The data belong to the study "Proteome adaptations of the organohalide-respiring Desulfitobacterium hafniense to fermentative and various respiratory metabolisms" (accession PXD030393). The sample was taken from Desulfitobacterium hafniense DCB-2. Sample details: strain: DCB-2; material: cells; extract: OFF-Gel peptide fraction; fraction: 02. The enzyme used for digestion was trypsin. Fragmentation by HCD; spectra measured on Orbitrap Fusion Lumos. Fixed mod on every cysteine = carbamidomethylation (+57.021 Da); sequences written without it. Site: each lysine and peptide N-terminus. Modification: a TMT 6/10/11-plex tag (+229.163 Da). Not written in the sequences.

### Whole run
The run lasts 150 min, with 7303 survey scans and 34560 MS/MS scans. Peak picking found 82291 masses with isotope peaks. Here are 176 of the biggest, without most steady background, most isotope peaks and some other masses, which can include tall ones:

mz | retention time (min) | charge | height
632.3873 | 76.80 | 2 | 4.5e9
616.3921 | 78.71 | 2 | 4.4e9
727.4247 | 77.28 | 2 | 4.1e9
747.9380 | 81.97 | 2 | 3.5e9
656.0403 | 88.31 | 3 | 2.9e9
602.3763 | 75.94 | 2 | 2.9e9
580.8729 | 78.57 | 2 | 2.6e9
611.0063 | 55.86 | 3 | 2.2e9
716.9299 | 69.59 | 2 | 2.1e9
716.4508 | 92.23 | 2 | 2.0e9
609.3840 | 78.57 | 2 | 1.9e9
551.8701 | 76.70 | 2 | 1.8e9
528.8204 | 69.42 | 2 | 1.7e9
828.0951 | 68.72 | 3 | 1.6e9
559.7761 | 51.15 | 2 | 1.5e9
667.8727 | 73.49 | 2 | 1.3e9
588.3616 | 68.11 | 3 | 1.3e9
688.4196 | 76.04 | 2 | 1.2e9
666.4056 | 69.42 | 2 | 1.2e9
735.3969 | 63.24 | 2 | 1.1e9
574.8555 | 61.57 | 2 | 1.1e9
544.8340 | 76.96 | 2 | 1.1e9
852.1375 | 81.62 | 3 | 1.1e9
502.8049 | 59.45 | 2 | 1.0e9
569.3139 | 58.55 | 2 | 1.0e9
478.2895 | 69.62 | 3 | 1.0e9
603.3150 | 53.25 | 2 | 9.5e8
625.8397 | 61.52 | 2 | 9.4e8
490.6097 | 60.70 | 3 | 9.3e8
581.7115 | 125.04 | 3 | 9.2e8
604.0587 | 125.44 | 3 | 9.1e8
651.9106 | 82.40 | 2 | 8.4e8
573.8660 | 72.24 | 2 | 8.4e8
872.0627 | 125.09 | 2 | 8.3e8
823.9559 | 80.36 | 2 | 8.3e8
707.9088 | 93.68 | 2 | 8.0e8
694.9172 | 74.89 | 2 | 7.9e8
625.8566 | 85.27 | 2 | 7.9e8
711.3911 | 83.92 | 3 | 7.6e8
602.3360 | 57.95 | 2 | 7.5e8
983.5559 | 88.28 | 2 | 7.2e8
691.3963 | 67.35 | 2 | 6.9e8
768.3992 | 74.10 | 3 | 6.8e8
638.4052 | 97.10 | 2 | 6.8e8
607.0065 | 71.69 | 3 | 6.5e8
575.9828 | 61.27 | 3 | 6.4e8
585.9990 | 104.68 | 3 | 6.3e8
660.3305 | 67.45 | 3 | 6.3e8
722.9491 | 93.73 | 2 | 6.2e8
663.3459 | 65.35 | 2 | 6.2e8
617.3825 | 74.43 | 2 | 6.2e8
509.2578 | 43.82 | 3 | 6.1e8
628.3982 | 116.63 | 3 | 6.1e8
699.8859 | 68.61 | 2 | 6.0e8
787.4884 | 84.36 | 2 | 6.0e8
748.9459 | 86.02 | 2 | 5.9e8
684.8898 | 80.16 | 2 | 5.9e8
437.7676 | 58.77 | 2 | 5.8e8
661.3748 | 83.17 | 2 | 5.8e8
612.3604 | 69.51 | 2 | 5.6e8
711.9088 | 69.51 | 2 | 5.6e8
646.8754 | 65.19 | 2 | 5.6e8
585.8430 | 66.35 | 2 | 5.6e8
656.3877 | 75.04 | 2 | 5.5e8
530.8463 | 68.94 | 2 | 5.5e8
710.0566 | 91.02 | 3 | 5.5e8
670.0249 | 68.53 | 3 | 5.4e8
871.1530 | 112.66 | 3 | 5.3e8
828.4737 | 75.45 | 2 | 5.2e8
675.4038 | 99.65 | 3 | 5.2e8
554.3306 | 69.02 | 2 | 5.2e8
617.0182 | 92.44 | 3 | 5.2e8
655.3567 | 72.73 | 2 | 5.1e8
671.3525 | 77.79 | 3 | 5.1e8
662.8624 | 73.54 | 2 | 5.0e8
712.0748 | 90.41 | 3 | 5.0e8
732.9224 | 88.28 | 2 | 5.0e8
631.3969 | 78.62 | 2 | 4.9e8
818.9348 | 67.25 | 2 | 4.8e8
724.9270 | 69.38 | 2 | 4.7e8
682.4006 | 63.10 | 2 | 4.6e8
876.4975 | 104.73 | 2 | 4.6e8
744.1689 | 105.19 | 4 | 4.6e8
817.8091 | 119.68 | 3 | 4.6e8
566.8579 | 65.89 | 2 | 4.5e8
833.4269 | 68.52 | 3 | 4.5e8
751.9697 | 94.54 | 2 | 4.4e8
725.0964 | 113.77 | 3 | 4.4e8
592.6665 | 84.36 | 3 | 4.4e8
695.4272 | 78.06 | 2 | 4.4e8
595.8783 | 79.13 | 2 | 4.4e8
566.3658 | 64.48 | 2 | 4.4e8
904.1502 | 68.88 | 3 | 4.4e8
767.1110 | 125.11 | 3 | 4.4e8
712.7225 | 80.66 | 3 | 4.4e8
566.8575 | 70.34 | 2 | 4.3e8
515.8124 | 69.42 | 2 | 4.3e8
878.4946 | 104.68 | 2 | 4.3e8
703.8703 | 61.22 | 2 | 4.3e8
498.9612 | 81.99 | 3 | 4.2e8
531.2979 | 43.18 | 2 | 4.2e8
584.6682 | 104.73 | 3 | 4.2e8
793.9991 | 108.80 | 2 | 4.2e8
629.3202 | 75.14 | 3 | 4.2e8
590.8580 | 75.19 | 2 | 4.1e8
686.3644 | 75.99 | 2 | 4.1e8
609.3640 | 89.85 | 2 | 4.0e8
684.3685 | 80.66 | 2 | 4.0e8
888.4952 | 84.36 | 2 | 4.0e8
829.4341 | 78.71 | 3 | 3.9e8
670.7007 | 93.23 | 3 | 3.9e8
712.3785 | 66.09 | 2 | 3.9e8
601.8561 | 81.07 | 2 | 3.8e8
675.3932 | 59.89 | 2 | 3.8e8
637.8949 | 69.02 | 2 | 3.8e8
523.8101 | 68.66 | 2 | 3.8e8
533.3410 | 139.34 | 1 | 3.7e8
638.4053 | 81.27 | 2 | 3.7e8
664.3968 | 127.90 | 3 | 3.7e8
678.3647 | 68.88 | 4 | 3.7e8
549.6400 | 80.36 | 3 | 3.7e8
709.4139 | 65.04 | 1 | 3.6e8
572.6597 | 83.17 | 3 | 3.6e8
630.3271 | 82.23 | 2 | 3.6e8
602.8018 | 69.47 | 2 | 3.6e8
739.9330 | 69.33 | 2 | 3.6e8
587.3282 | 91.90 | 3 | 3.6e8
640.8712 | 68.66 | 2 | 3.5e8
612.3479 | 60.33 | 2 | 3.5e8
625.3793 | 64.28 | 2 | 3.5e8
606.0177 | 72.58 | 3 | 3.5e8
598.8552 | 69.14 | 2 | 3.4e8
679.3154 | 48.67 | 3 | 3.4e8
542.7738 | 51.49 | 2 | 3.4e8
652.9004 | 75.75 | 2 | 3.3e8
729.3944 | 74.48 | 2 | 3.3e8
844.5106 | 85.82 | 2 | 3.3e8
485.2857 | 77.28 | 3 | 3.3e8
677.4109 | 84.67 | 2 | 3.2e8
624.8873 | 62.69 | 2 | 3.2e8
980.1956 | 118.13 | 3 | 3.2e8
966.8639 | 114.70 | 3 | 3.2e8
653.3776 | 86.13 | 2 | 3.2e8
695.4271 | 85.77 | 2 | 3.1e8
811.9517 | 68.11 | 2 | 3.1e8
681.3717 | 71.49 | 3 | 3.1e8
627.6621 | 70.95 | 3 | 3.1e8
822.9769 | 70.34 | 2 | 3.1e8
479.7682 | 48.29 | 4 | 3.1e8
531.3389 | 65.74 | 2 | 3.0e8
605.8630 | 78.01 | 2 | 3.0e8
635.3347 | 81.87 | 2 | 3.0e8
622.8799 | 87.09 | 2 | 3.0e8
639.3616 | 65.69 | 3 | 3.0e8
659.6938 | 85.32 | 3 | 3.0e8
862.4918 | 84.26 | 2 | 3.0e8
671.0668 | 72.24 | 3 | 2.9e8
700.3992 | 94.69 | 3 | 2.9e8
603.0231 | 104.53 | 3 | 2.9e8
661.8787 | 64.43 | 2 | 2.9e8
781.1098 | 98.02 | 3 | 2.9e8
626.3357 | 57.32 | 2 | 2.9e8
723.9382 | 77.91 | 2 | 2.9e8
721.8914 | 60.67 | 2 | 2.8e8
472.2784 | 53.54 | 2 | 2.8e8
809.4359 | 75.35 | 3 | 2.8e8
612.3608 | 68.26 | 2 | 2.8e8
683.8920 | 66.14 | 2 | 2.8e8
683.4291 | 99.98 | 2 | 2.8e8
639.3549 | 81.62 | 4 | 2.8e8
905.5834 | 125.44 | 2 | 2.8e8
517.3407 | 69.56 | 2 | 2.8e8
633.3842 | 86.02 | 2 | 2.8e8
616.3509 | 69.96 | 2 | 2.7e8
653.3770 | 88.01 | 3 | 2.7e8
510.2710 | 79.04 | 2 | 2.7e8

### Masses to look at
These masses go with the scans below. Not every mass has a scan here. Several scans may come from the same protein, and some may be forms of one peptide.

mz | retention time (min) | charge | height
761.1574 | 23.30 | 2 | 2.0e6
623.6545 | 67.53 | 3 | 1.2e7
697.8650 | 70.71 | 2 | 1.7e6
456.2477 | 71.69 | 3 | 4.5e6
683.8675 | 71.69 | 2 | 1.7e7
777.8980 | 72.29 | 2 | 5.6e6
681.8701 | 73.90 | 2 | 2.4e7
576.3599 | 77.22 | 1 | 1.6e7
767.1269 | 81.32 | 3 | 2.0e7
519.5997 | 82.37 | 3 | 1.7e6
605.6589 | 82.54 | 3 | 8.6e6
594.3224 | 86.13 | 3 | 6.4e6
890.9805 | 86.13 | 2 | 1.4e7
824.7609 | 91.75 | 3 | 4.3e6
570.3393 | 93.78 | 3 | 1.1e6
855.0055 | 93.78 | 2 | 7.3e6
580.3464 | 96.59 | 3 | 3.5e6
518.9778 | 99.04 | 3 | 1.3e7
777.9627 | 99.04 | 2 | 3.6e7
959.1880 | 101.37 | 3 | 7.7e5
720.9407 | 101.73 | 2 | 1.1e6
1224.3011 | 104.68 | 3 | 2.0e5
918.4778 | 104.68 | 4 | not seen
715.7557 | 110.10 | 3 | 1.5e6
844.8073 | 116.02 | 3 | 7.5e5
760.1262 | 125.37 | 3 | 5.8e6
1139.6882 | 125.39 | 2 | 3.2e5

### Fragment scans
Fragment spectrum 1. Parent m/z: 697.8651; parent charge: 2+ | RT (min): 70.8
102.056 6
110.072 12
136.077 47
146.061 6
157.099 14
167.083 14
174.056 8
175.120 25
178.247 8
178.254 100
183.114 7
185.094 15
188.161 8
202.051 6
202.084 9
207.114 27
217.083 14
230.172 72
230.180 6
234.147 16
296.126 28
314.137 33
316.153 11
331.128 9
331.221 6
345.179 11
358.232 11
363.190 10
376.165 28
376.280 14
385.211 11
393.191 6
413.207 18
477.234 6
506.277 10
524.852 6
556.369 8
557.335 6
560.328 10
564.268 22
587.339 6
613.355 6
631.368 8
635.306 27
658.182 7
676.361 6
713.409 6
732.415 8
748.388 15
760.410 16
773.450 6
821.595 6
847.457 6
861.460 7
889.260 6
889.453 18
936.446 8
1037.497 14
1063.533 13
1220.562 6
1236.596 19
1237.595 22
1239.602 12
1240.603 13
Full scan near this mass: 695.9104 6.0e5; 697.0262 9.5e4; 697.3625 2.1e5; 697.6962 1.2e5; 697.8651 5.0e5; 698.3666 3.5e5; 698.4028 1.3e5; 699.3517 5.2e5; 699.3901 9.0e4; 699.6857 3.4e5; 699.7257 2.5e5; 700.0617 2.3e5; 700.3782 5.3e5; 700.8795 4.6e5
Candidates:
  QTTAEEIW[Dioxidation]R [90%]
Identified fragments: 175.120 = y1 +R; 393.191 = y2 +W[Dioxidation]; 506.277 = y3 +I; 936.446 = y7; 1037.497 = y8 +T; 358.232 = b1 +Q; 560.328 = b3 +TT; 631.368 = b4 +A; 760.410 = b5 +E; 889.453 = b6 +E; 376.165 = y2-17; 613.355 = b4-18; 732.415 = a5; 861.460 = a6; 102.056 = immonium E; 230.172 = whole tag

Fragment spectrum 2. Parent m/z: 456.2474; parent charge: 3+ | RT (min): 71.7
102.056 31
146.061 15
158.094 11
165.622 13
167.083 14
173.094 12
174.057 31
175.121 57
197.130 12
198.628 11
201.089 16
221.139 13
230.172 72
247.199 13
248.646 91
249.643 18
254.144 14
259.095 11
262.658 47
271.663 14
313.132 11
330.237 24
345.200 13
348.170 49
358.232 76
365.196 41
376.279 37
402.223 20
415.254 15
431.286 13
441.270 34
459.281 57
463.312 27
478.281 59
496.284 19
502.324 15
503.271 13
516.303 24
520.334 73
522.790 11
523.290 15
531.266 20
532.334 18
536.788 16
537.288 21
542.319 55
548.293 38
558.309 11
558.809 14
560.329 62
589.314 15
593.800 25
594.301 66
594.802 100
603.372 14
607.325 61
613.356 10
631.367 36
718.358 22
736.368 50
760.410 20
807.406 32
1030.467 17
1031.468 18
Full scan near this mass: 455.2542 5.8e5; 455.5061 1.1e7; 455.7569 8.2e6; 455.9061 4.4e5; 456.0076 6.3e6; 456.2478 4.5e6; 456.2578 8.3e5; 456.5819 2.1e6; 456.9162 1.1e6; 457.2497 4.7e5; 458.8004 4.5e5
Against scan 1, the neutral mass is about 28.00 Da lighter. Recurring here: that scan's b1, b3, b4, b5 and y1. Shifted by that mass: scan 1's y2 to 365.196, y3 to 478.281.
Candidates:
  QTTAEEIW[Trp->Kynurenin]R [90%]
Identified fragments: 175.121 = y1 +R; 365.196 = y2 +W[Trp->Kynurenin]; 478.281 = y3 +I; 607.325 = y4 +E; 736.368 = y5 +E; 807.406 = y6 +A; 358.232 = b1 +Q; 459.281 = b2 +T; 560.329 = b3 +T; 631.367 = b4 +A; 760.410 = b5 +E; 158.094 = y1-17; 348.170 = y2-17; 589.314 = y4-18; 718.358 = y5-18; 441.270 = b2-18; 542.319 = b3-18; 613.356 = b4-18; 330.237 = a1; 431.286 = a2; 532.334 = a3; 603.372 = a4; 173.094 = internal TA; 201.089 = internal AE; 259.095 = internal EE; 102.056 = immonium E; 230.172 = whole tag

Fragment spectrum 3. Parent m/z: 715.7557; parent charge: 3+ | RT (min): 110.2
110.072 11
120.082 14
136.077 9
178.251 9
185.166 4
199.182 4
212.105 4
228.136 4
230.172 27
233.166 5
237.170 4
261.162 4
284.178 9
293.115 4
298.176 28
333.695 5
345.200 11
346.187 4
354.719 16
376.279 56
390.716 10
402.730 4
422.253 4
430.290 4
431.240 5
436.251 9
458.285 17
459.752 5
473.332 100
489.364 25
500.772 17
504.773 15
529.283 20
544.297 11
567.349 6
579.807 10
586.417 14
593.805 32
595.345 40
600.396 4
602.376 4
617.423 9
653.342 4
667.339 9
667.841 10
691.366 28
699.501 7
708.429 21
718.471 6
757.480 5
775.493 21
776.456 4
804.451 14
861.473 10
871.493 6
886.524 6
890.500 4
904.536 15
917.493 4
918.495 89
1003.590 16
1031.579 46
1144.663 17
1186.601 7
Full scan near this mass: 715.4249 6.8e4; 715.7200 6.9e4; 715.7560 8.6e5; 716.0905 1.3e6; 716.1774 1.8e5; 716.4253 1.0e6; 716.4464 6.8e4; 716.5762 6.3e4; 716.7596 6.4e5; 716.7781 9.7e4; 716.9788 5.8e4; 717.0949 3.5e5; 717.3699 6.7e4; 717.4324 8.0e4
Candidates:
  DIHLYEGEFIIIPK [99%]
Identified fragments: 376.279 = y1 +K; 473.332 = y2 +P; 237.170 = y2(2+); 586.417 = y3 +I; 699.501 = y4 +I; 345.200 = b1 +D; 458.285 = b2 +I; 595.345 = b3 +H; 298.176 = b3(2+); 708.429 = b4 +L; 354.719 = b4(2+); 871.493 = b5 +Y; 436.251 = b5(2+); 500.772 = b6(2+) +E; 529.283 = b7(2+) +G; 1186.601 = b8 +E; 593.805 = b8(2+); 667.339 = b9(2+) +F; 430.290 = a2; 567.349 = a3; 233.166 = internal FI-28; 261.162 = internal FI; 293.115 = internal YE; 110.072 = immonium H; 120.082 = immonium F; 136.077 = immonium Y; 230.172 = whole tag; 667.841 = b9(2+)+i
Likely interfering peptide: GQEFIGGILVEGTQIK (3+, m/z 716.43): 489.364 = y2; 544.297 = b3; 617.423 = y3; 691.366 = b4; 718.471 = y4; 775.493 = y5; 804.451 = b5; 861.473 = b6; 904.536 = y6; 918.495 = b7; 1031.579 = b8; 1144.663 = b9

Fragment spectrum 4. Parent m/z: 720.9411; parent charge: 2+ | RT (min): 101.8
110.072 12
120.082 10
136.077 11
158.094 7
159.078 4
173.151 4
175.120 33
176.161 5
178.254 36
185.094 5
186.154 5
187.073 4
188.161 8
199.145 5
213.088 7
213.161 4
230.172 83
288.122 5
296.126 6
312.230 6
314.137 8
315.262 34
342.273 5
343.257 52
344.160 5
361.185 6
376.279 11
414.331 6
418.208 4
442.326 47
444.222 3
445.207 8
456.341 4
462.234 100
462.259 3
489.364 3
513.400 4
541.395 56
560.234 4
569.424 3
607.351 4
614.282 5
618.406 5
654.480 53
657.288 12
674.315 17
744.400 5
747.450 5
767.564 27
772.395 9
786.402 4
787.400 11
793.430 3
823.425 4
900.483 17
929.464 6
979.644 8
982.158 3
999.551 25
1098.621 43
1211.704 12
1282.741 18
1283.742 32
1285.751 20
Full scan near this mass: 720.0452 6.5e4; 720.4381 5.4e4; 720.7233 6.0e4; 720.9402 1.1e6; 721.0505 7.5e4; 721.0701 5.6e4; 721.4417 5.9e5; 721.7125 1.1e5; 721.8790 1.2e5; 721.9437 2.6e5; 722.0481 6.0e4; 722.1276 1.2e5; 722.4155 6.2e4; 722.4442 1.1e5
Candidates:
  IVVLLPDTGER [99%]
Identified fragments: 175.120 = y1 +R; 361.185 = y3 +GE; 462.234 = y4 +T; 674.315 = y6 +PD; 787.400 = y7 +L; 900.483 = y8 +L; 999.551 = y9 +V; 1098.621 = y10 +V; 343.257 = b1 +I; 442.326 = b2 +V; 541.395 = b3 +V; 654.480 = b4 +L; 767.564 = b5 +L; 979.644 = b7 +PD; 158.094 = y1-17; 344.160 = y3-17; 444.222 = y4-18; 445.207 = y4-17; 560.234 = y5-17; 657.288 = y6-17; 315.262 = a1; 414.331 = a2; 513.400 = a3; 159.078 = internal TG; 185.094 = internal PD-28; 187.073 = internal GE; 199.145 = internal VV; 213.088 = internal PD; 213.161 = internal VL; 288.122 = internal TGE; 296.126 = internal PDT-18; 312.230 = internal VVL; 314.137 = internal PDT; 230.172 = whole tag

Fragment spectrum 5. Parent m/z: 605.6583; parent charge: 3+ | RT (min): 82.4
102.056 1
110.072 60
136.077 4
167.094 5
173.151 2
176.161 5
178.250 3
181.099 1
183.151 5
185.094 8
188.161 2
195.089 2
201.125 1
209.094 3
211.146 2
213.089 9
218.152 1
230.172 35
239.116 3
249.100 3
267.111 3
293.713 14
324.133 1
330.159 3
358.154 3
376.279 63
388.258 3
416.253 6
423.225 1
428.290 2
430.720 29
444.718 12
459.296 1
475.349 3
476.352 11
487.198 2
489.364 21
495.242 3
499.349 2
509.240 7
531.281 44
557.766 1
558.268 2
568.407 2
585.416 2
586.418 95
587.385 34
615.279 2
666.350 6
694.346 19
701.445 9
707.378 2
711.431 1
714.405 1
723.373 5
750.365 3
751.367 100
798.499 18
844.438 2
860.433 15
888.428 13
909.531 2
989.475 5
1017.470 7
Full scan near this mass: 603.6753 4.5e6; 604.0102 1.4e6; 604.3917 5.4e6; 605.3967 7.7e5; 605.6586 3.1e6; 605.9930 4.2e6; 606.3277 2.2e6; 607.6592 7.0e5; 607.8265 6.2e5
Candidates:
  WDYGHEPDPLK [99%]
Identified fragments: 376.279 = y1 +K; 489.364 = y2 +L; 586.418 = y3 +P; 293.713 = y3(2+); 701.445 = y4 +D; 798.499 = y5 +P; 416.253 = b1 +W; 531.281 = b2 +D; 694.346 = b3 +Y; 751.367 = b4 +G; 888.428 = b5 +H; 444.718 = b5(2+); 1017.470 = b6 +E; 509.240 = b6(2+); 557.766 = b7(2+) +P; 615.279 = b8(2+) +D; 568.407 = y3-18; 909.531 = y6-18; 388.258 = a1; 666.350 = a3; 723.373 = a4; 860.433 = a5; 989.475 = a6; 167.094 = internal GH-28; 183.151 = internal PL-28; 185.094 = internal PD-28; 195.089 = internal GH; 211.146 = internal PL; 213.089 = internal PD; 239.116 = internal HE-28; 249.100 = internal HE-18; 267.111 = internal HE; 324.133 = internal GHE; 358.154 = internal YGH; 423.225 = internal PDPL; 487.198 = internal YGHE; 102.056 = immonium E; 110.072 = immonium H; 136.077 = immonium Y; 230.172 = whole tag; 558.268 = b7(2+)+i

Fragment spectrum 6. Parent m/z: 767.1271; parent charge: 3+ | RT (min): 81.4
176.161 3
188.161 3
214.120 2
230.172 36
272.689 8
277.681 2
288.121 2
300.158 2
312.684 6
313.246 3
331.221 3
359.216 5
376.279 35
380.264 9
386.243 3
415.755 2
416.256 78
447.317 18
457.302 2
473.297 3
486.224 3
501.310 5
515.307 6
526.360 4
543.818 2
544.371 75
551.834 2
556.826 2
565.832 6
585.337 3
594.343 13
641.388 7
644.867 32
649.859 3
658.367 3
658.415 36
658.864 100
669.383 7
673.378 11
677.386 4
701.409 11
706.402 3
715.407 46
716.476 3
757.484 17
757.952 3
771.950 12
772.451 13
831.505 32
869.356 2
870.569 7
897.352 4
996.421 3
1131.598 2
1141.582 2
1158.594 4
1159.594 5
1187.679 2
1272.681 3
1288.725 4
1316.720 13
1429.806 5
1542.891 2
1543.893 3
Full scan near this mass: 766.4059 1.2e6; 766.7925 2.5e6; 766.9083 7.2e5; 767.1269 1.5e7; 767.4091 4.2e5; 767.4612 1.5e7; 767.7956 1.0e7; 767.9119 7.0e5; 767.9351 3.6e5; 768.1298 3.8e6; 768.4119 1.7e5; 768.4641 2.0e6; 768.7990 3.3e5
Candidates:
  EKDPTTGELLVNPAK [99%]
Identified fragments: 376.279 = y1 +K; 447.317 = y2 +A; 544.371 = y3 +P; 272.689 = y3(2+); 658.415 = y4 +N; 757.484 = y5 +V; 870.569 = y6 +L; 359.216 = b1 +E; 716.476 = b2 +K; 831.505 = b3 +D; 416.256 = b3(2+); 515.307 = b5(2+) +PT; 565.832 = b6(2+) +T; 1187.679 = b7 +G; 594.343 = b7(2+); 1316.720 = b8 +E; 658.864 = b8(2+); 1429.806 = b9 +L; 715.407 = b9(2+); 1542.891 = b10 +L; 771.950 = b10(2+); 526.360 = y3-18; 641.388 = y4-17; 556.826 = b6-18(2+); 585.337 = b7-18(2+); 649.859 = b8-18(2+); 706.402 = b9-18(2+); 331.221 = a1; 1288.725 = a8; 214.120 = internal VN; 288.121 = internal TGE; 300.158 = internal PTT; 473.297 = internal KD; 486.224 = internal PTTGE; 230.172 = whole tag; 772.451 = b10(2+)+i; 1543.893 = b10+i

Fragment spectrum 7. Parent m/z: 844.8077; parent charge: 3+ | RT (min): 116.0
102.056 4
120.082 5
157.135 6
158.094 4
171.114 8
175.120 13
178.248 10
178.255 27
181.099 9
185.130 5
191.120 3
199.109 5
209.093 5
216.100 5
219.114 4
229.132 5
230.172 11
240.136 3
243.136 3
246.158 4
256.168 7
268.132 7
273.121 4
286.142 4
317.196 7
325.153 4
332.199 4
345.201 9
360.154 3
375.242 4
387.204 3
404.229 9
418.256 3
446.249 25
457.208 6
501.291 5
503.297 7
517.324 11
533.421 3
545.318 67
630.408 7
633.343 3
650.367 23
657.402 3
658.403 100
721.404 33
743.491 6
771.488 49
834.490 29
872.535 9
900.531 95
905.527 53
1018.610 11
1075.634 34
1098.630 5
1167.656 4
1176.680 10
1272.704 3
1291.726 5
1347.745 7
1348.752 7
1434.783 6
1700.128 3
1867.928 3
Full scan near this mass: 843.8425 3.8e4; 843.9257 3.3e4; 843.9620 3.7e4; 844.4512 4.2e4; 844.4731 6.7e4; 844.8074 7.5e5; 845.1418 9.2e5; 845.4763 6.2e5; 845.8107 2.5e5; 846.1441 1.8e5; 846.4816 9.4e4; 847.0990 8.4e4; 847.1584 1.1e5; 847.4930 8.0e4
Candidates:
  DTVIIEPTSGNTGIALAFVSAAR [99%]
Identified fragments: 175.120 = y1 +R; 246.158 = y2 +A; 317.196 = y3 +A; 404.229 = y4 +S; 503.297 = y5 +V; 650.367 = y6 +F; 721.404 = y7 +A; 834.490 = y8 +L; 905.527 = y9 +A; 1018.610 = y10 +I; 1075.634 = y11 +G; 1176.680 = y12 +T; 1347.745 = y14 +GN; 1434.783 = y15 +S; 345.201 = b1 +D; 446.249 = b2 +T; 545.318 = b3 +V; 658.403 = b4 +I; 771.488 = b5 +I; 900.531 = b6 +E; 1098.630 = b8 +PT; 158.094 = y1-17; 229.132 = y2-17; 387.204 = y4-17; 633.343 = y6-17; 501.291 = y10-17(2+); 1272.704 = y13-18; 1167.656 = b9-18; 418.256 = a2; 517.324 = a3; 630.408 = a4; 743.491 = a5; 872.535 = a6; 157.135 = internal IA-28; 171.114 = internal GI; 181.099 = internal PT-18; 185.130 = internal IA; 191.120 = internal AF-28; 199.109 = internal PT; 216.100 = internal NT; 219.114 = internal AF; 243.136 = internal IE; 256.168 = internal ALA; 268.132 = internal PTS-18; 273.121 = internal GNT; 286.142 = internal PTS; 332.199 = internal LAF; 360.154 = internal TSGN; 457.208 = internal PTSGN; 102.056 = immonium E; 120.082 = immonium F; 230.172 = whole tag; 1348.752 = y14+i

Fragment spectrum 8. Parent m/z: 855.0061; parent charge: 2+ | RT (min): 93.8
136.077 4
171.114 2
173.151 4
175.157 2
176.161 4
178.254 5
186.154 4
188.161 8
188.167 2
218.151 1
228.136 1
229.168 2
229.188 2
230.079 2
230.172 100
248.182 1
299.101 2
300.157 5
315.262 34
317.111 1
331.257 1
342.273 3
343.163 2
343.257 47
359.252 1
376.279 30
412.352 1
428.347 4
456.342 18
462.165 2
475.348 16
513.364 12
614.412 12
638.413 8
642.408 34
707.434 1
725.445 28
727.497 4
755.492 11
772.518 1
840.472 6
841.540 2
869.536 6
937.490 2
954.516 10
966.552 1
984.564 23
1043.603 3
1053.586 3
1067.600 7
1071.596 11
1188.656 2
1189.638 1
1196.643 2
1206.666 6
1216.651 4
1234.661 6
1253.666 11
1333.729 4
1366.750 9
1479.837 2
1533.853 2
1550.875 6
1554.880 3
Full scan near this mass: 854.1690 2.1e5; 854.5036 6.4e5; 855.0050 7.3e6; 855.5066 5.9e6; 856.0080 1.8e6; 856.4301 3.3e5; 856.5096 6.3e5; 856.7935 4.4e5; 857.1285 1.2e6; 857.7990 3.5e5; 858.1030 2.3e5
Candidates:
  IIGEINDSYVK [99%]
Identified fragments: 376.279 = y1 +K; 475.348 = y2 +V; 638.413 = y3 +Y; 725.445 = y4 +S; 840.472 = y5 +D; 954.516 = y6 +N; 1067.600 = y7 +I; 1196.643 = y8 +E; 1253.666 = y9 +G; 1366.750 = y10 +I; 343.257 = b1 +I; 456.342 = b2 +I; 513.364 = b3 +G; 642.408 = b4 +E; 755.492 = b5 +I; 869.536 = b6 +N; 984.564 = b7 +D; 1071.596 = b8 +S; 1234.661 = b9 +Y; 1333.729 = b10 +V; 359.252 = y1-17; 707.434 = y4-18; 937.490 = y6-17; 966.552 = b7-18; 1053.586 = b8-18; 1216.651 = b9-18; 315.262 = a1; 428.347 = a2; 614.412 = a4; 727.497 = a5; 841.540 = a6; 1043.603 = a8; 1206.666 = a9; 171.114 = internal IG; 228.136 = internal IN; 230.079 = internal ND; 299.101 = internal NDS-18; 300.157 = internal IGE; 317.111 = internal NDS; 343.163 = internal IND; 136.077 = immonium Y; 230.172 = whole tag

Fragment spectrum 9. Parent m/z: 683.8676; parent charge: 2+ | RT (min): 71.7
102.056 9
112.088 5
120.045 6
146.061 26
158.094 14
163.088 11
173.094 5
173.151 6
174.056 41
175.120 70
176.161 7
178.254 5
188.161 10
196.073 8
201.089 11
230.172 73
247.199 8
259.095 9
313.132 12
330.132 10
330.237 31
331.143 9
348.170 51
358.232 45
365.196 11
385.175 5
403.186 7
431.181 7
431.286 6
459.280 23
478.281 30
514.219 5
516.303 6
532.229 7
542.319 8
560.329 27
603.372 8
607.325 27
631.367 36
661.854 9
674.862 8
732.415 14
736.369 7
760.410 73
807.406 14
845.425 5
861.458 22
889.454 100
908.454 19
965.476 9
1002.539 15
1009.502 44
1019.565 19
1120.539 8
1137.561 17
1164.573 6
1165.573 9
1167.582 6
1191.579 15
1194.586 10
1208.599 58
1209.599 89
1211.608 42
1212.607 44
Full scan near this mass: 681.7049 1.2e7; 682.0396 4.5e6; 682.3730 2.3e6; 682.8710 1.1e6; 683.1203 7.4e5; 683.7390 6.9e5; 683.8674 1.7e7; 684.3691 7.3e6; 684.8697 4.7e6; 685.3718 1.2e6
Same neutral mass as scan 2, at another charge and at about the same time. Recurring here: scan 2's b4, b5, y1, y2, y3, y4, y5 and y6.
Candidates:
  QTTAEEIW[Trp->Kynurenin]R [90%]
Identified fragments: 175.120 = y1 +R; 365.196 = y2 +W[Trp->Kynurenin]; 478.281 = y3 +I; 607.325 = y4 +E; 736.369 = y5 +E; 807.406 = y6 +A; 908.454 = y7 +T; 1009.502 = y8 +T; 358.232 = b1 +Q; 459.280 = b2 +T; 560.329 = b3 +T; 631.367 = b4 +A; 760.410 = b5 +E; 889.454 = b6 +E; 1002.539 = b7 +I; 158.094 = y1-17; 348.170 = y2-17; 542.319 = b3-18; 330.237 = a1; 431.286 = a2; 603.372 = a4; 732.415 = a5; 861.458 = a6; 674.862 = p-18(2+); 173.094 = internal TA; 201.089 = internal AE; 259.095 = internal EE; 330.132 = internal AEE; 403.186 = internal TTAE; 431.181 = internal TAEE; 102.056 = immonium E; 112.088 = immonium R-17; 230.172 = whole tag

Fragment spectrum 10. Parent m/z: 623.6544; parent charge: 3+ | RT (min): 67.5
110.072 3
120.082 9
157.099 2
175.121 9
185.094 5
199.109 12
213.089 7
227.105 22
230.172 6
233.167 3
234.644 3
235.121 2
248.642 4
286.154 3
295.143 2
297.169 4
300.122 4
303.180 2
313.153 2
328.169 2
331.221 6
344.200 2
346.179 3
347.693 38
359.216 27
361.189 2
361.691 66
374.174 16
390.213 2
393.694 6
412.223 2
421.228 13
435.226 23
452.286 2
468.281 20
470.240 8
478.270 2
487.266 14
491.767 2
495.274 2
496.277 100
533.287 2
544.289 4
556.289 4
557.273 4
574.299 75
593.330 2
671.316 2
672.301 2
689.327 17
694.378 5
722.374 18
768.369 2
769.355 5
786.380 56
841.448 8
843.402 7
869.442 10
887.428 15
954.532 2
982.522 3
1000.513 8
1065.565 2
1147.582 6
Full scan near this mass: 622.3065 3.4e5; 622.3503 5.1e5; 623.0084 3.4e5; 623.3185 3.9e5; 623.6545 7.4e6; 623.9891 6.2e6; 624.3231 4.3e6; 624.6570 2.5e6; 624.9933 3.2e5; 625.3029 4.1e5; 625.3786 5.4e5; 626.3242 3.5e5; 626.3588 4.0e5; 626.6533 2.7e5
Candidates:
  EHPEFLTPDSPSQR [99%]
Identified fragments: 175.121 = y1 +R; 303.180 = y2 +Q; 390.213 = y3 +S; 487.266 = y4 +P; 574.299 = y5 +S; 689.327 = y6 +D; 786.380 = y7 +P; 393.694 = y7(2+); 887.428 = y8 +T; 1000.513 = y9 +L; 1147.582 = y10 +F; 359.216 = b1 +E; 496.277 = b2 +H; 248.642 = b2(2+); 593.330 = b3 +P; 297.169 = b3(2+); 722.374 = b4 +E; 361.691 = b4(2+); 869.442 = b5 +F; 435.226 = b5(2+); 982.522 = b6 +L; 491.767 = b6(2+); 286.154 = y2-17; 470.240 = y4-17; 556.289 = y5-18; 557.273 = y5-17; 671.316 = y6-18; 672.301 = y6-17; 768.369 = y7-18; 769.355 = y7-17; 478.270 = b2-18; 1065.565 = b7-18; 533.287 = b7-18(2+); 331.221 = a1; 468.281 = a2; 694.378 = a4; 841.448 = a5; 954.532 = a6; 157.099 = internal SP-28; 185.094 = internal SP; 199.109 = internal TP; 213.089 = internal PD; 227.105 = internal PE; 235.121 = internal HP; 295.143 = internal PSQ-18; 300.122 = internal PDS; 313.153 = internal PSQ; 374.174 = internal PEF; 110.072 = immonium H; 120.082 = immonium F; 230.172 = whole tag

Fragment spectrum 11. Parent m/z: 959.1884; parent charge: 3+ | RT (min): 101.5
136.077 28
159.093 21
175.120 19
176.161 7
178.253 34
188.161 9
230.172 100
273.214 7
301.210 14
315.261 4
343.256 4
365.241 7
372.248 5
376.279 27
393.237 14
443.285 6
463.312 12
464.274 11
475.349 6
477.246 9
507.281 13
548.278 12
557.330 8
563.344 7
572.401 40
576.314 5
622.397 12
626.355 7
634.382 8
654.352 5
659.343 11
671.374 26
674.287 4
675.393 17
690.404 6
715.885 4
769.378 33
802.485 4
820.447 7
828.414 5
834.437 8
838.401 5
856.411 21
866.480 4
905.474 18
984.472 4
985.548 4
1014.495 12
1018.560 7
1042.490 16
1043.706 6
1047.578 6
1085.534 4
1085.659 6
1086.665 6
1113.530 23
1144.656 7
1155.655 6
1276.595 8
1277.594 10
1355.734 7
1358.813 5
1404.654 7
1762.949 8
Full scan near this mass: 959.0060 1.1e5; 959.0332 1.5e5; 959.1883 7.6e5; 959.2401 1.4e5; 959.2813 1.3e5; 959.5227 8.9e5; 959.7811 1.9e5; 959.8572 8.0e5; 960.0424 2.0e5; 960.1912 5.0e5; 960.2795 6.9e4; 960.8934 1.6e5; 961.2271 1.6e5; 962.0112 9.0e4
Candidates:
  YNFDSWAYQLDAENKPVK [99%]
Identified fragments: 376.279 = y1 +K; 475.349 = y2 +V; 572.401 = y3 +P; 1043.706 = y5 +NK; 622.397 = y7(2+) +AE; 1358.813 = y8 +D; 393.237 = b1 +Y; 507.281 = b2 +N; 654.352 = b3 +F; 769.378 = b4 +D; 856.411 = b5 +S; 1042.490 = b6 +W; 1113.530 = b7 +A; 1276.595 = b8 +Y; 1404.654 = b9 +Q; 838.401 = b5-18; 365.241 = a1; 626.355 = a3; 828.414 = a5; 1014.495 = a6; 1085.534 = a7; 136.077 = immonium Y; 159.093 = immonium W; 230.172 = whole tag; 1277.594 = b8+i

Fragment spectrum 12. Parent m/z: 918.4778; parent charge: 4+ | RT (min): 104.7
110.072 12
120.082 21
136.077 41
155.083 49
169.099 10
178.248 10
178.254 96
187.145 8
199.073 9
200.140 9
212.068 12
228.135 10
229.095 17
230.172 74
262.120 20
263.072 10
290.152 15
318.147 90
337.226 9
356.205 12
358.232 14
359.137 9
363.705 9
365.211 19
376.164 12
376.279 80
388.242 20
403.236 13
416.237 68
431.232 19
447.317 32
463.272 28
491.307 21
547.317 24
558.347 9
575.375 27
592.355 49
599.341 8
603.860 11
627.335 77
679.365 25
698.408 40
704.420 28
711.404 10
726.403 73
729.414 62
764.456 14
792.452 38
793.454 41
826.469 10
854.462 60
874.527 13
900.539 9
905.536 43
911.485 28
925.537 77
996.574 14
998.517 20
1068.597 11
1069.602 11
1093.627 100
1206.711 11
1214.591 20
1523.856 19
Candidates:
  GEPNVQGSTDM[Oxidation]ANLFNNLPGYLPAPVHTDK [99%]
Identified fragments: 376.279 = y1 +K; 491.307 = y2 +D; 592.355 = y3 +T; 729.414 = y4 +H; 365.211 = y4(2+); 925.537 = y6 +PV; 463.272 = y6(2+); 996.574 = y7 +A; 1093.627 = y8 +P; 547.317 = y8(2+); 1206.711 = y9 +L; 603.860 = y9(2+); 1523.856 = y12 +PGY; 416.237 = b2 +GE; 627.335 = b4 +PN; 726.403 = b5 +V; 854.462 = b6 +Q; 911.485 = b7 +G; 998.517 = b8 +S; 1214.591 = b10 +TD; 711.404 = y4-18; 356.205 = y4-18(2+); 388.242 = a2; 599.341 = a4; 698.408 = a5; 826.469 = a6; 155.083 = internal PG; 169.099 = internal PA; 200.140 = internal VQ-28; 228.135 = internal VQ; 229.095 = internal NN; 262.120 = internal FN; 263.072 = internal DM[Oxidation]; 318.147 = internal PGY; 376.164 = internal FNN; 431.232 = internal LPGY; 110.072 = immonium H; 120.082 = immonium F; 136.077 = immonium Y; 230.172 = whole tag

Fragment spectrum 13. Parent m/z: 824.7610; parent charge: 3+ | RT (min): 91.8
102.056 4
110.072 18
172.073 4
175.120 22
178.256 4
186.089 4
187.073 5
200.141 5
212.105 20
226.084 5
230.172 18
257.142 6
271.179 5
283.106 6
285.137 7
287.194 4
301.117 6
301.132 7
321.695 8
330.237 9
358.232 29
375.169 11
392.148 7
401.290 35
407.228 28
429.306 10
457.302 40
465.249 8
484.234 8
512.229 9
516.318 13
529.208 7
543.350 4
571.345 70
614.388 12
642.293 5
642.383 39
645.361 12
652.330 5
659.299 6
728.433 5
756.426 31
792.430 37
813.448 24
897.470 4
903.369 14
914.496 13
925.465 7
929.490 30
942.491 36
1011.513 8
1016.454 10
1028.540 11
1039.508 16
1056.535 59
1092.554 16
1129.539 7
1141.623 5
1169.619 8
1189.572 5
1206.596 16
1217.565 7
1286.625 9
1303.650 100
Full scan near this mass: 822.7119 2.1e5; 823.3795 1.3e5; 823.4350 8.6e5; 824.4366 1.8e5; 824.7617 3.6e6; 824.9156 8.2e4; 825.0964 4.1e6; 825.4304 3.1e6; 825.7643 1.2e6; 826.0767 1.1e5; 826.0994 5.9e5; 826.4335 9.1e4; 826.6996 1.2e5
Candidates:
  GAVNANGENIPNYHFEDLIR [99%]
Identified fragments: 175.120 = y1 +R; 401.290 = y3 +LI; 516.318 = y4 +D; 645.361 = y5 +E; 792.430 = y6 +F; 929.490 = y7 +H; 465.249 = y7(2+); 1092.554 = y8 +Y; 1206.596 = y9 +N; 1303.650 = y10 +P; 652.330 = y10(2+); 287.194 = b1 +G; 358.232 = b2 +A; 457.302 = b3 +V; 571.345 = b4 +N; 642.383 = b5 +A; 756.426 = b6 +N; 813.448 = b7 +G; 942.491 = b8 +E; 1056.535 = b9 +N; 1169.619 = b10 +I; 271.179 = y2-17; 1189.572 = y9-17; 1286.625 = y10-17; 925.465 = b8-17; 1039.508 = b9-17; 330.237 = a2; 429.306 = a3; 543.350 = a4; 614.388 = a5; 728.433 = a6; 914.496 = a8; 1028.540 = a9; 1141.623 = a10; 172.073 = internal NG; 186.089 = internal NA; 187.073 = internal GE; 212.105 = internal PN; 257.142 = internal HF-28; 283.106 = internal NGE-18; 285.137 = internal HF; 301.117 = internal NGE; 301.132 = internal YH; 375.169 = internal PNY; 392.148 = internal FED; 512.229 = internal PNYH; 529.208 = internal HFED; 659.299 = internal PNYHF; 102.056 = immonium E; 110.072 = immonium H; 230.172 = whole tag

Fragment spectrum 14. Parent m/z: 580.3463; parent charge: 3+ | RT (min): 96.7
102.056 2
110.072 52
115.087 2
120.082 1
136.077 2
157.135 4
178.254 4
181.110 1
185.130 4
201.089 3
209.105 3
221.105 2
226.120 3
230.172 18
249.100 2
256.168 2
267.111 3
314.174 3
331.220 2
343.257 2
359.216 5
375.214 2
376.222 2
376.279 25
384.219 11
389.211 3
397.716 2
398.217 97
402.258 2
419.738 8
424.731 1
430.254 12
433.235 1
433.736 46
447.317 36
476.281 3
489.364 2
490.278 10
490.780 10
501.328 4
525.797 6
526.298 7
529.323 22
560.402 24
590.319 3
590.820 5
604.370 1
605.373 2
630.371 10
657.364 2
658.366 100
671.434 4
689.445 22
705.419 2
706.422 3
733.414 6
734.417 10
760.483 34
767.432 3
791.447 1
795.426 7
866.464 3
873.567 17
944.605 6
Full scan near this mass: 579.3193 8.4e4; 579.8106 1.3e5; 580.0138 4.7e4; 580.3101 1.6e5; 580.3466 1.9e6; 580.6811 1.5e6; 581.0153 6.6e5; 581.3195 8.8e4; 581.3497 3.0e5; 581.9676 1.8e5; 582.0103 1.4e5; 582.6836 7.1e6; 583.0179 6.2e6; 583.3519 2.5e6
Candidates:
  EAVEHALAELAK [99%]
Identified fragments: 376.279 = y1 +K; 447.317 = y2 +A; 560.402 = y3 +L; 689.445 = y4 +E; 760.483 = y5 +A; 873.567 = y6 +L; 944.605 = y7 +A; 359.216 = b1 +E; 430.254 = b2 +A; 529.323 = b3 +V; 658.366 = b4 +E; 795.426 = b5 +H; 398.217 = b5(2+); 866.464 = b6 +A; 433.736 = b6(2+); 490.278 = b7(2+) +L; 525.797 = b8(2+) +A; 590.319 = b9(2+) +E; 671.434 = y4-18; 389.211 = b5-18(2+); 424.731 = b6-18(2+); 331.220 = a1; 402.258 = a2; 501.328 = a3; 630.371 = a4; 767.432 = a5; 157.135 = internal AL-28; 181.110 = internal HA-28; 185.130 = internal AL; 201.089 = internal AE; 209.105 = internal HA; 249.100 = internal EH-18; 256.168 = internal ALA; 267.111 = internal EH; 314.174 = internal LAE; 102.056 = immonium E; 110.072 = immonium H; 230.172 = whole tag; 490.780 = b7(2+)+i; 526.298 = b8(2+)+i; 590.820 = b9(2+)+i

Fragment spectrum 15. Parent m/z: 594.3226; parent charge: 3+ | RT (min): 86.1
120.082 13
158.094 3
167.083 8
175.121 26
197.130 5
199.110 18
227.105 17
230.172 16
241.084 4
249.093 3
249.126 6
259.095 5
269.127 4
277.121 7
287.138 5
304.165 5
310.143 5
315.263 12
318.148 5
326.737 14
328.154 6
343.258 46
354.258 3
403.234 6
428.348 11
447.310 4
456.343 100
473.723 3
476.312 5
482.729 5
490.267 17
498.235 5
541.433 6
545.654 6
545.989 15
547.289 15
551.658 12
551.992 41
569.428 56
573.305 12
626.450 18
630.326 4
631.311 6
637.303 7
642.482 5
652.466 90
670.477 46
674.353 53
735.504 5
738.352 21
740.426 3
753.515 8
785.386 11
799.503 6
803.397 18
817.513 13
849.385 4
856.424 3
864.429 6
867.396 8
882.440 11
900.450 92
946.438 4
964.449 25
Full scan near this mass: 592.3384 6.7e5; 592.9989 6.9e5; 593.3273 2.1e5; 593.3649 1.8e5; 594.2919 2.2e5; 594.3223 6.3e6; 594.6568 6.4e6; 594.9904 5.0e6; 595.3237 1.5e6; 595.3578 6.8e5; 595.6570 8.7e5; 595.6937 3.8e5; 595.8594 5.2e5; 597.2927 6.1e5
Candidates:
  LILTM[Oxidation]PETM[Oxidation]SVER [99%]
Identified fragments: 175.121 = y1 +R; 304.165 = y2 +E; 403.234 = y3 +V; 490.267 = y4 +S; 637.303 = y5 +M[Oxidation]; 738.352 = y6 +T; 867.396 = y7 +E; 964.449 = y8 +P; 482.729 = y8(2+); 343.258 = b1 +L; 456.343 = b2 +I; 569.428 = b3 +L; 670.477 = b4 +T; 817.513 = b5 +M[Oxidation]; 158.094 = y1-17; 287.138 = y2-17; 573.305 = y5-64; 674.353 = y6-64; 803.397 = y7-64; 849.385 = y7-18; 900.450 = y8-64; 946.438 = y8-18; 473.723 = y8-18(2+); 652.466 = b4-18; 753.515 = b5-64; 799.503 = b5-18; 315.263 = a1; 428.348 = a2; 541.433 = a3; 642.482 = a4; 199.110 = internal PE-28; 227.105 = internal PE; 249.093 = internal TM[Oxidation]; 310.143 = internal PET-18; 328.154 = internal PET; 230.172 = whole tag

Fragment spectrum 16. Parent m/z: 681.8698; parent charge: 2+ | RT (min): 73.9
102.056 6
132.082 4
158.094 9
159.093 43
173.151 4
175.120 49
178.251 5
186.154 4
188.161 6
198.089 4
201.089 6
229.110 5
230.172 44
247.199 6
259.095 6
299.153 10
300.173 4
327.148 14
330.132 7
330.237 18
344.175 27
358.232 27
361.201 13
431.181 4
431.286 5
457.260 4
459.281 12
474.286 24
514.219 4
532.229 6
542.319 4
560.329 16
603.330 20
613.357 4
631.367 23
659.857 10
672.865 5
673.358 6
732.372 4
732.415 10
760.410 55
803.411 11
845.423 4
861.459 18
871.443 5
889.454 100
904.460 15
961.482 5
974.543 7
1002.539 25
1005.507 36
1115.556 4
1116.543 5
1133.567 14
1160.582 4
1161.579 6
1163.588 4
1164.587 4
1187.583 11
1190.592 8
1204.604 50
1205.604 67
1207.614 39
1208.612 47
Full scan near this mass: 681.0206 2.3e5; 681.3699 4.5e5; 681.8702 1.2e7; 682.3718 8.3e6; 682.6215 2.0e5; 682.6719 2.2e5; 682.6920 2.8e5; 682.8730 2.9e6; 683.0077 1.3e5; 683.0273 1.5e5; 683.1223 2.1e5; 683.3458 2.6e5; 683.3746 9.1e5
Compared with scan 2, the neutral mass is about 4.00 Da lighter. Shared peaks include that scan's b1, b2, b3, b4, b5 and y1. Moved by the same mass: that scan's y2 to 361.201, y3 to 474.286, y4 to 603.330, y5 to 732.372, y6 to 803.411.
Candidates:
  QTTAEEIWR [99%]
Identified fragments: 175.120 = y1 +R; 361.201 = y2 +W; 474.286 = y3 +I; 603.330 = y4 +E; 732.372 = y5 +E; 803.411 = y6 +A; 904.460 = y7 +T; 1005.507 = y8 +T; 358.232 = b1 +Q; 459.281 = b2 +T; 560.329 = b3 +T; 631.367 = b4 +A; 760.410 = b5 +E; 889.454 = b6 +E; 1002.539 = b7 +I; 158.094 = y1-17; 344.175 = y2-17; 457.260 = y3-17; 542.319 = b3-18; 613.357 = b4-18; 871.443 = b6-18; 330.237 = a1; 431.286 = a2; 732.415 = a5; 861.459 = a6; 974.543 = a7; 672.865 = p-18(2+); 673.358 = p-17(2+); 201.089 = internal AE; 259.095 = internal EE; 300.173 = internal IW; 330.132 = internal AEE; 431.181 = internal TAEE; 102.056 = immonium E; 159.093 = immonium W; 230.172 = whole tag

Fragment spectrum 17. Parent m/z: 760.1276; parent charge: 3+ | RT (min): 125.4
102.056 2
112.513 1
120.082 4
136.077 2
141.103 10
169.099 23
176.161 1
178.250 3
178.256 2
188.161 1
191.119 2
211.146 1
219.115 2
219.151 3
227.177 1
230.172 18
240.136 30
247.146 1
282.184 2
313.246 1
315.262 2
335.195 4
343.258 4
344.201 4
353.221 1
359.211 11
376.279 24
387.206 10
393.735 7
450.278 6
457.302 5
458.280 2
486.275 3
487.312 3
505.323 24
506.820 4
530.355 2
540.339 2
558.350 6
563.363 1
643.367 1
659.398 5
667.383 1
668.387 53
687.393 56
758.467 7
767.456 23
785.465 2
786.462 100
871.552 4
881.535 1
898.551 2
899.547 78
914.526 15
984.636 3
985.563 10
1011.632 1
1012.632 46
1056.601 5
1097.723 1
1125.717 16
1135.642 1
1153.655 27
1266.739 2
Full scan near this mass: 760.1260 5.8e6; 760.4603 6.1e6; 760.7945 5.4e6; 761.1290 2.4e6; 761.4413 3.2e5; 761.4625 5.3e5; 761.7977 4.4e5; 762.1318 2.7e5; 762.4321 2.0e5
Candidates:
  INTEVILLPAAFVYEK [99%]
Identified fragments: 376.279 = y1 +K; 505.323 = y2 +E; 668.387 = y3 +Y; 767.456 = y4 +V; 914.526 = y5 +F; 985.563 = y6 +A; 1056.601 = y7 +A; 1153.655 = y8 +P; 1266.739 = y9 +L; 343.258 = b1 +I; 457.302 = b2 +N; 558.350 = b3 +T; 687.393 = b4 +E; 786.462 = b5 +V; 899.547 = b6 +I; 1012.632 = b7 +L; 1125.717 = b8 +L; 487.312 = y2-18; 1135.642 = y8-18; 540.339 = b3-18; 881.535 = b6-18; 315.262 = a1; 530.355 = a3; 659.398 = a4; 758.467 = a5; 871.552 = a6; 984.636 = a7; 1097.723 = a8; 141.103 = internal PA-28; 169.099 = internal PA; 191.119 = internal AF-28; 211.146 = internal LP; 219.115 = internal AF; 219.151 = internal FV-28; 227.177 = internal IL; 240.136 = internal PAA; 247.146 = internal FV; 282.184 = internal LPA; 353.221 = internal LPAA; 387.206 = internal PAAF; 486.275 = internal PAAFV; 102.056 = immonium E; 120.082 = immonium F; 136.077 = immonium Y; 230.172 = whole tag

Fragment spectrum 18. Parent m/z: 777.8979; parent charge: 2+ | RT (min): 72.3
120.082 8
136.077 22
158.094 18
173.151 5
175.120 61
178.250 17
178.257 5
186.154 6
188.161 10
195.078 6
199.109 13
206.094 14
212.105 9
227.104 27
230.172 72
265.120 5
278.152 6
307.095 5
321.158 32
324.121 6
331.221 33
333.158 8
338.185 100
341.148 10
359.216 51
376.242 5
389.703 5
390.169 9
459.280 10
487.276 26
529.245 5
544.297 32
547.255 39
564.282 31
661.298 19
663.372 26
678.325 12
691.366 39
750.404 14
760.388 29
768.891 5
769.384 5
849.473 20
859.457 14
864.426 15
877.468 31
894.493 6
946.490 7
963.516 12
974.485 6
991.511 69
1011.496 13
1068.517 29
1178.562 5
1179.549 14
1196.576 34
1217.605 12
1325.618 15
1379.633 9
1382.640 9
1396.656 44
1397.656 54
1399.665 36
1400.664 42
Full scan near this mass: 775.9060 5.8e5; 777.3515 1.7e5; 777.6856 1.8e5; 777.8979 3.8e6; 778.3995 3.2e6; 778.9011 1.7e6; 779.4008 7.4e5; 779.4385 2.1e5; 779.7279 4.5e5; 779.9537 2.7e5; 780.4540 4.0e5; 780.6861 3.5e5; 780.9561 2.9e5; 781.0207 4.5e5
Candidates:
  EQGFSVNPEYR [99%]
Identified fragments: 175.120 = y1 +R; 338.185 = y2 +Y; 564.282 = y4 +PE; 678.325 = y5 +N; 864.426 = y7 +SV; 1011.496 = y8 +F; 1068.517 = y9 +G; 1196.576 = y10 +Q; 359.216 = b1 +E; 487.276 = b2 +Q; 544.297 = b3 +G; 691.366 = b4 +F; 877.468 = b6 +SV; 991.511 = b7 +N; 1217.605 = b9 +PE; 158.094 = y1-17; 321.158 = y2-17; 547.255 = y4-17; 661.298 = y5-17; 1178.562 = y10-18; 1179.549 = y10-17; 760.388 = b5-18; 859.457 = b6-18; 974.485 = b7-17; 331.221 = a1; 459.280 = a2; 663.372 = a4; 849.473 = a6; 963.516 = a7; 768.891 = p-18(2+); 769.384 = p-17(2+); 199.109 = internal PE-28; 212.105 = internal NP; 227.104 = internal PE; 333.158 = internal QGF; 341.148 = internal NPE; 390.169 = internal PEY; 120.082 = immonium F; 136.077 = immonium Y; 230.172 = whole tag

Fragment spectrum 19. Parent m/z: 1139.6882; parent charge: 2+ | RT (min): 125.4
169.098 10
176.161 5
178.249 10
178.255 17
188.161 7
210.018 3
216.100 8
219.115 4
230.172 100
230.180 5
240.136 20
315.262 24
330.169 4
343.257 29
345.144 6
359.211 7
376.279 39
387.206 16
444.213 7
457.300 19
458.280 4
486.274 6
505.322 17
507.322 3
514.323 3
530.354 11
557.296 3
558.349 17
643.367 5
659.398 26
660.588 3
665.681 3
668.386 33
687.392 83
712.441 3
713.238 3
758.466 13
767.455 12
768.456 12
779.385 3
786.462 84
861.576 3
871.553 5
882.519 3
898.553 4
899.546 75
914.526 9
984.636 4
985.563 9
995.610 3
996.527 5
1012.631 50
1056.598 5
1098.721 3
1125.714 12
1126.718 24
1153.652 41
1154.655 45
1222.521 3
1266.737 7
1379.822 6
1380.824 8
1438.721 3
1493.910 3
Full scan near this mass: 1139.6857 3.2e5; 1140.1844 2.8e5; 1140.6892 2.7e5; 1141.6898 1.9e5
The same neutral mass as scan 17, at another charge and at about the same time. The peaks in common include scan 17's y2, y3, y4, y5, y6, y7, y8 and y9.
Candidates:
  INTEVILLPAAFVYEK [99%]
Identified fragments: 376.279 = y1 +K; 505.322 = y2 +E; 668.386 = y3 +Y; 767.455 = y4 +V; 914.526 = y5 +F; 985.563 = y6 +A; 1056.598 = y7 +A; 1153.652 = y8 +P; 1266.737 = y9 +L; 1379.822 = y10 +L; 343.257 = b1 +I; 457.300 = b2 +N; 558.349 = b3 +T; 687.392 = b4 +E; 786.462 = b5 +V; 899.546 = b6 +I; 1012.631 = b7 +L; 1125.714 = b8 +L; 768.456 = b5-18; 882.519 = b6-17; 995.610 = b7-17; 1493.910 = b12-18; 315.262 = a1; 530.354 = a3; 659.398 = a4; 758.466 = a5; 871.553 = a6; 984.636 = a7; 169.098 = internal PA; 216.100 = internal NT; 219.115 = internal AF; 240.136 = internal PAA; 330.169 = internal TEV; 345.144 = internal NTE; 387.206 = internal PAAF; 444.213 = internal NTEV; 486.274 = internal PAAFV; 230.172 = whole tag; 1154.655 = y8+i; 1380.824 = y10+i

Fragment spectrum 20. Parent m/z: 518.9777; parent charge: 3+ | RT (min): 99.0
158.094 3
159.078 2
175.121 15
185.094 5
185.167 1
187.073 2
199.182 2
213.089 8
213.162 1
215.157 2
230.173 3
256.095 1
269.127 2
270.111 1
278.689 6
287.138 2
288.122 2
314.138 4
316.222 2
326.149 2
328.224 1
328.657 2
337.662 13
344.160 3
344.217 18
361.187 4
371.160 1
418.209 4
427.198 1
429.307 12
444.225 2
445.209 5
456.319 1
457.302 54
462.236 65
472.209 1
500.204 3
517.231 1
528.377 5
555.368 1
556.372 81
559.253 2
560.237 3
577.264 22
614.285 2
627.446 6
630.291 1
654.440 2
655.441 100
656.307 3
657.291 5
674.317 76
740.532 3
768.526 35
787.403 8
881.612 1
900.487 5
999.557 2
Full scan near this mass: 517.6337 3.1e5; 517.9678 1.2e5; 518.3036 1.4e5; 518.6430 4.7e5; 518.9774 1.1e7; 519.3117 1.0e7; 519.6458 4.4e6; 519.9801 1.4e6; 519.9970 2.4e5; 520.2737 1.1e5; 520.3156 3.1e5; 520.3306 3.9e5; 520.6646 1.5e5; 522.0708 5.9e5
Compared with scan 4, the neutral mass is about 114.04 Da heavier. Shared peaks include that scan's y1, y3, y4, y6, y7, y8 and y9. Shifted by that mass: that scan's b1 to 457.302 (b2 here), b2 to 556.372 (b3 here), b3 to 655.441 (b4 here), b4 to 768.526 (b5 here), b5 to 881.612 (b6 here).
Candidates:
  NIVVLLPDTGER [99%]
Identified fragments: 175.121 = y1 +R; 361.187 = y3 +GE; 462.236 = y4 +T; 577.264 = y5 +D; 674.317 = y6 +P; 337.662 = y6(2+); 787.403 = y7 +L; 900.487 = y8 +L; 999.557 = y9 +V; 344.217 = b1 +N; 457.302 = b2 +I; 556.372 = b3 +V; 655.441 = b4 +V; 768.526 = b5 +L; 881.612 = b6 +L; 158.094 = y1-17; 287.138 = y2-17; 344.160 = y3-17; 444.225 = y4-18; 445.209 = y4-17; 559.253 = y5-18; 560.237 = y5-17; 656.307 = y6-18; 657.291 = y6-17; 328.657 = y6-18(2+); 316.222 = a1; 429.307 = a2; 528.377 = a3; 627.446 = a4; 740.532 = a5; 159.078 = internal TG; 185.094 = internal PD-28; 185.167 = internal IV-28; 187.073 = internal GE; 213.089 = internal PD; 213.162 = internal IV; 270.111 = internal TGE-18; 288.122 = internal TGE; 314.138 = internal PDT; 371.160 = internal PDTG; 500.204 = internal PDTGE; 230.173 = whole tag

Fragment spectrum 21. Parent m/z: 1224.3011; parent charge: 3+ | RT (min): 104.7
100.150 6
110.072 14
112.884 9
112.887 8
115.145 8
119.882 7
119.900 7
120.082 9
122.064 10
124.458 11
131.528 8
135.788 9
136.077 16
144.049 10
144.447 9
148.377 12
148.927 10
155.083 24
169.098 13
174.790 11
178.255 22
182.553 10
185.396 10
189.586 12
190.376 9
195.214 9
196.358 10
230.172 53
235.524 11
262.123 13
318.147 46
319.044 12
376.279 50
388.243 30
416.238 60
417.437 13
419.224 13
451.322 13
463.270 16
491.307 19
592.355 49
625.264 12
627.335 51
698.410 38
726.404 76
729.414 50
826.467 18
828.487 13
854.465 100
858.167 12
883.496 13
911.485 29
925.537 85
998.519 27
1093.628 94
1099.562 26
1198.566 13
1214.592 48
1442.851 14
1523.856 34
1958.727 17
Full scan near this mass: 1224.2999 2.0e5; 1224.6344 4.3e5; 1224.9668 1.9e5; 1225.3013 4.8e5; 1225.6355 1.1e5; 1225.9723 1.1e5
Same neutral mass as scan 12, in a different charge state and at about the same time. The peaks in common include scan 12's y1, y2, y3, y4, y6, y6(2+), y8 and y12.
Candidates:
  GEPNVQGSTDM[Oxidation]ANLFNNLPGYLPAPVHTDK [99%]
Identified fragments: 376.279 = y1 +K; 491.307 = y2 +D; 592.355 = y3 +T; 729.414 = y4 +H; 828.487 = y5 +V; 925.537 = y6 +P; 463.270 = y6(2+); 1093.628 = y8 +PA; 1523.856 = y12; 416.238 = b2 +GE; 627.335 = b4 +PN; 726.404 = b5 +V; 854.465 = b6 +Q; 911.485 = b7 +G; 998.519 = b8 +S; 1099.562 = b9 +T; 1214.592 = b10 +D; 388.243 = a2; 698.410 = a5; 826.467 = a6; 883.496 = a7; 155.083 = internal PG; 169.098 = internal PA; 262.123 = internal FN; 318.147 = internal PGY; 110.072 = immonium H; 120.082 = immonium F; 136.077 = immonium Y; 230.172 = whole tag

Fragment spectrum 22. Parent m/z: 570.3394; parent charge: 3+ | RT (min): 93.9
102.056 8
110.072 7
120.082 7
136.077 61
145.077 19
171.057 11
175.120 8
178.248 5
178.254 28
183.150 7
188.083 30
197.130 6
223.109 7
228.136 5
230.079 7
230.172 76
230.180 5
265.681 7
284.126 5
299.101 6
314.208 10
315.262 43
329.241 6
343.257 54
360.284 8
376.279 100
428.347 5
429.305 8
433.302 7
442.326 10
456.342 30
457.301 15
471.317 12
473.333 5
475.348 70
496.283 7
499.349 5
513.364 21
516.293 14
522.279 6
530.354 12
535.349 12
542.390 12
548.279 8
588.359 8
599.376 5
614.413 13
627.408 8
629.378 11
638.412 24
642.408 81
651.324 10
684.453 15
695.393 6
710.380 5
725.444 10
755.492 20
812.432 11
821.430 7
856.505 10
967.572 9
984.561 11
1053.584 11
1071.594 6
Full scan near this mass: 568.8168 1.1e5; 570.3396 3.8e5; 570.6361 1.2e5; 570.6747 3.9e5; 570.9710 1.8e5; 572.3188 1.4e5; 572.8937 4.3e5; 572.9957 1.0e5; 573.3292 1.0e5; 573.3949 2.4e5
The same neutral mass as scan 8, at another charge and at about the same time. Recurring here: scan 8's b4, b5, b7, b8, y1, y2, y3 and y4.
Candidates:
  IIGEINDSYVK [99%]
Identified fragments: 376.279 = y1 +K; 475.348 = y2 +V; 638.412 = y3 +Y; 725.444 = y4 +S; 343.257 = b1 +I; 456.342 = b2 +I; 513.364 = b3 +G; 642.408 = b4 +E; 755.492 = b5 +I; 984.561 = b7 +ND; 1071.594 = b8 +S; 1053.584 = b8-18; 315.262 = a1; 428.347 = a2; 614.413 = a4; 228.136 = internal IN; 230.079 = internal ND; 102.056 = immonium E; 136.077 = immonium Y; 230.172 = whole tag

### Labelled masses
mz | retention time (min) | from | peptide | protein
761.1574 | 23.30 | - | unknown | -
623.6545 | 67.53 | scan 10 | EHPEFLTPDSPSQR | ligA
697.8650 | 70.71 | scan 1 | QTTAEEIW[Dioxidation]R | cysteine synthase (B8G0Z3)
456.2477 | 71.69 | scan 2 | QTTAEEIW[Trp->Kynurenin]R | cysteine synthase (B8G0Z3)
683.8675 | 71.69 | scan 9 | QTTAEEIW[Trp->Kynurenin]R | cysteine synthase (B8G0Z3)
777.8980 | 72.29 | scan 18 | EQGFSVNPEYR | ligA
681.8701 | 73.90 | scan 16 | QTTAEEIWR | cysteine synthase (B8G0Z3)
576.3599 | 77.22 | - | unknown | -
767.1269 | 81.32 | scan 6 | EKDPTTGELLVNPAK | Formate dehydrogenase, alpha subunit (B8FUK6)
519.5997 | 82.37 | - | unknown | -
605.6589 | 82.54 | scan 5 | WDYGHEPDPLK | Formate dehydrogenase, alpha subunit (B8FUK6)
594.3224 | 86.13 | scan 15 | LILTM[Oxidation]PETM[Oxidation]SVER | cysteine synthase (B8G0Z3)
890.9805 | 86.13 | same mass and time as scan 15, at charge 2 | LILTM[Oxidation]PETM[Oxidation]SVER | cysteine synthase (B8G0Z3)
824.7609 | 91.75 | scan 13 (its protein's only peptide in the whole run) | GAVNANGENIPNYHFEDLIR | Phospho-2-dehydro-3-deoxyheptonate aldolase (B8FUD1) (rests on one peptide)
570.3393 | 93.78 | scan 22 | IIGEINDSYVK | Cupin 2 conserved barrel domain protein (B8FXS9)
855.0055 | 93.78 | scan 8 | IIGEINDSYVK | Cupin 2 conserved barrel domain protein (B8FXS9)
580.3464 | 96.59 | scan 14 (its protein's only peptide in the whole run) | EAVEHALAELAK | Transcriptional regulator, PucR family (B8FQF7) (rests on one peptide)
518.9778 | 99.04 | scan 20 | NIVVLLPDTGER | cysteine synthase (B8G0Z3)
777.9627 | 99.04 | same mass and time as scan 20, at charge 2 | NIVVLLPDTGER | cysteine synthase (B8G0Z3)
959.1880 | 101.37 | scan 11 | YNFDSWAYQLDAENKPVK | Formate dehydrogenase, alpha subunit (B8FUK6)
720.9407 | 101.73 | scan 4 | IVVLLPDTGER | cysteine synthase (B8G0Z3)
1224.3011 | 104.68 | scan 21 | GEPNVQGSTDM[Oxidation]ANLFNNLPGYLPAPVHTDK | Formate dehydrogenase, alpha subunit (B8FUK6)
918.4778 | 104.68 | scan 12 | GEPNVQGSTDM[Oxidation]ANLFNNLPGYLPAPVHTDK | Formate dehydrogenase, alpha subunit (B8FUK6)
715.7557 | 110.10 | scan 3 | DIHLYEGEFIIIPK | Cupin 2 conserved barrel domain protein (B8FXS9)
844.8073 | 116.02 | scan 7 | DTVIIEPTSGNTGIALAFVSAAR | cysteine synthase (B8G0Z3)
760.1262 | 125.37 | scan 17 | INTEVILLPAAFVYEK | Formate dehydrogenase, alpha subunit (B8FUK6)
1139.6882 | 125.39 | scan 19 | INTEVILLPAAFVYEK | Formate dehydrogenase, alpha subunit (B8FUK6)

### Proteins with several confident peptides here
- Scans 1, 2, 4, 7, 9, 15, 16 and 20: 5 peptides of cysteine synthase (Dhaf_1149, B8G0Z3). These scans cover residues 67-89, 93-105, 159-167 and 290-301 of its 311 residues.
- Scans 3, 8 and 22: 2 peptides of Cupin 2 conserved barrel domain protein (Dhaf_4683, B8FXS9). These scans cover residues 26-36 and 71-84 of its 124 residues.
- Scans 5, 6, 11, 12, 17, 19 and 21: 5 peptides of Formate dehydrogenase, alpha subunit (Dhaf_4271, B8FUK6). These scans cover residues 327-344, 437-466, 575-605 and 663-673 of its 1016 residues.
- Scans 10 and 18: 2 peptides of DNA ligase (ligA, B8FP44). These scans cover residues 48-61 and 242-252 of its 659 residues.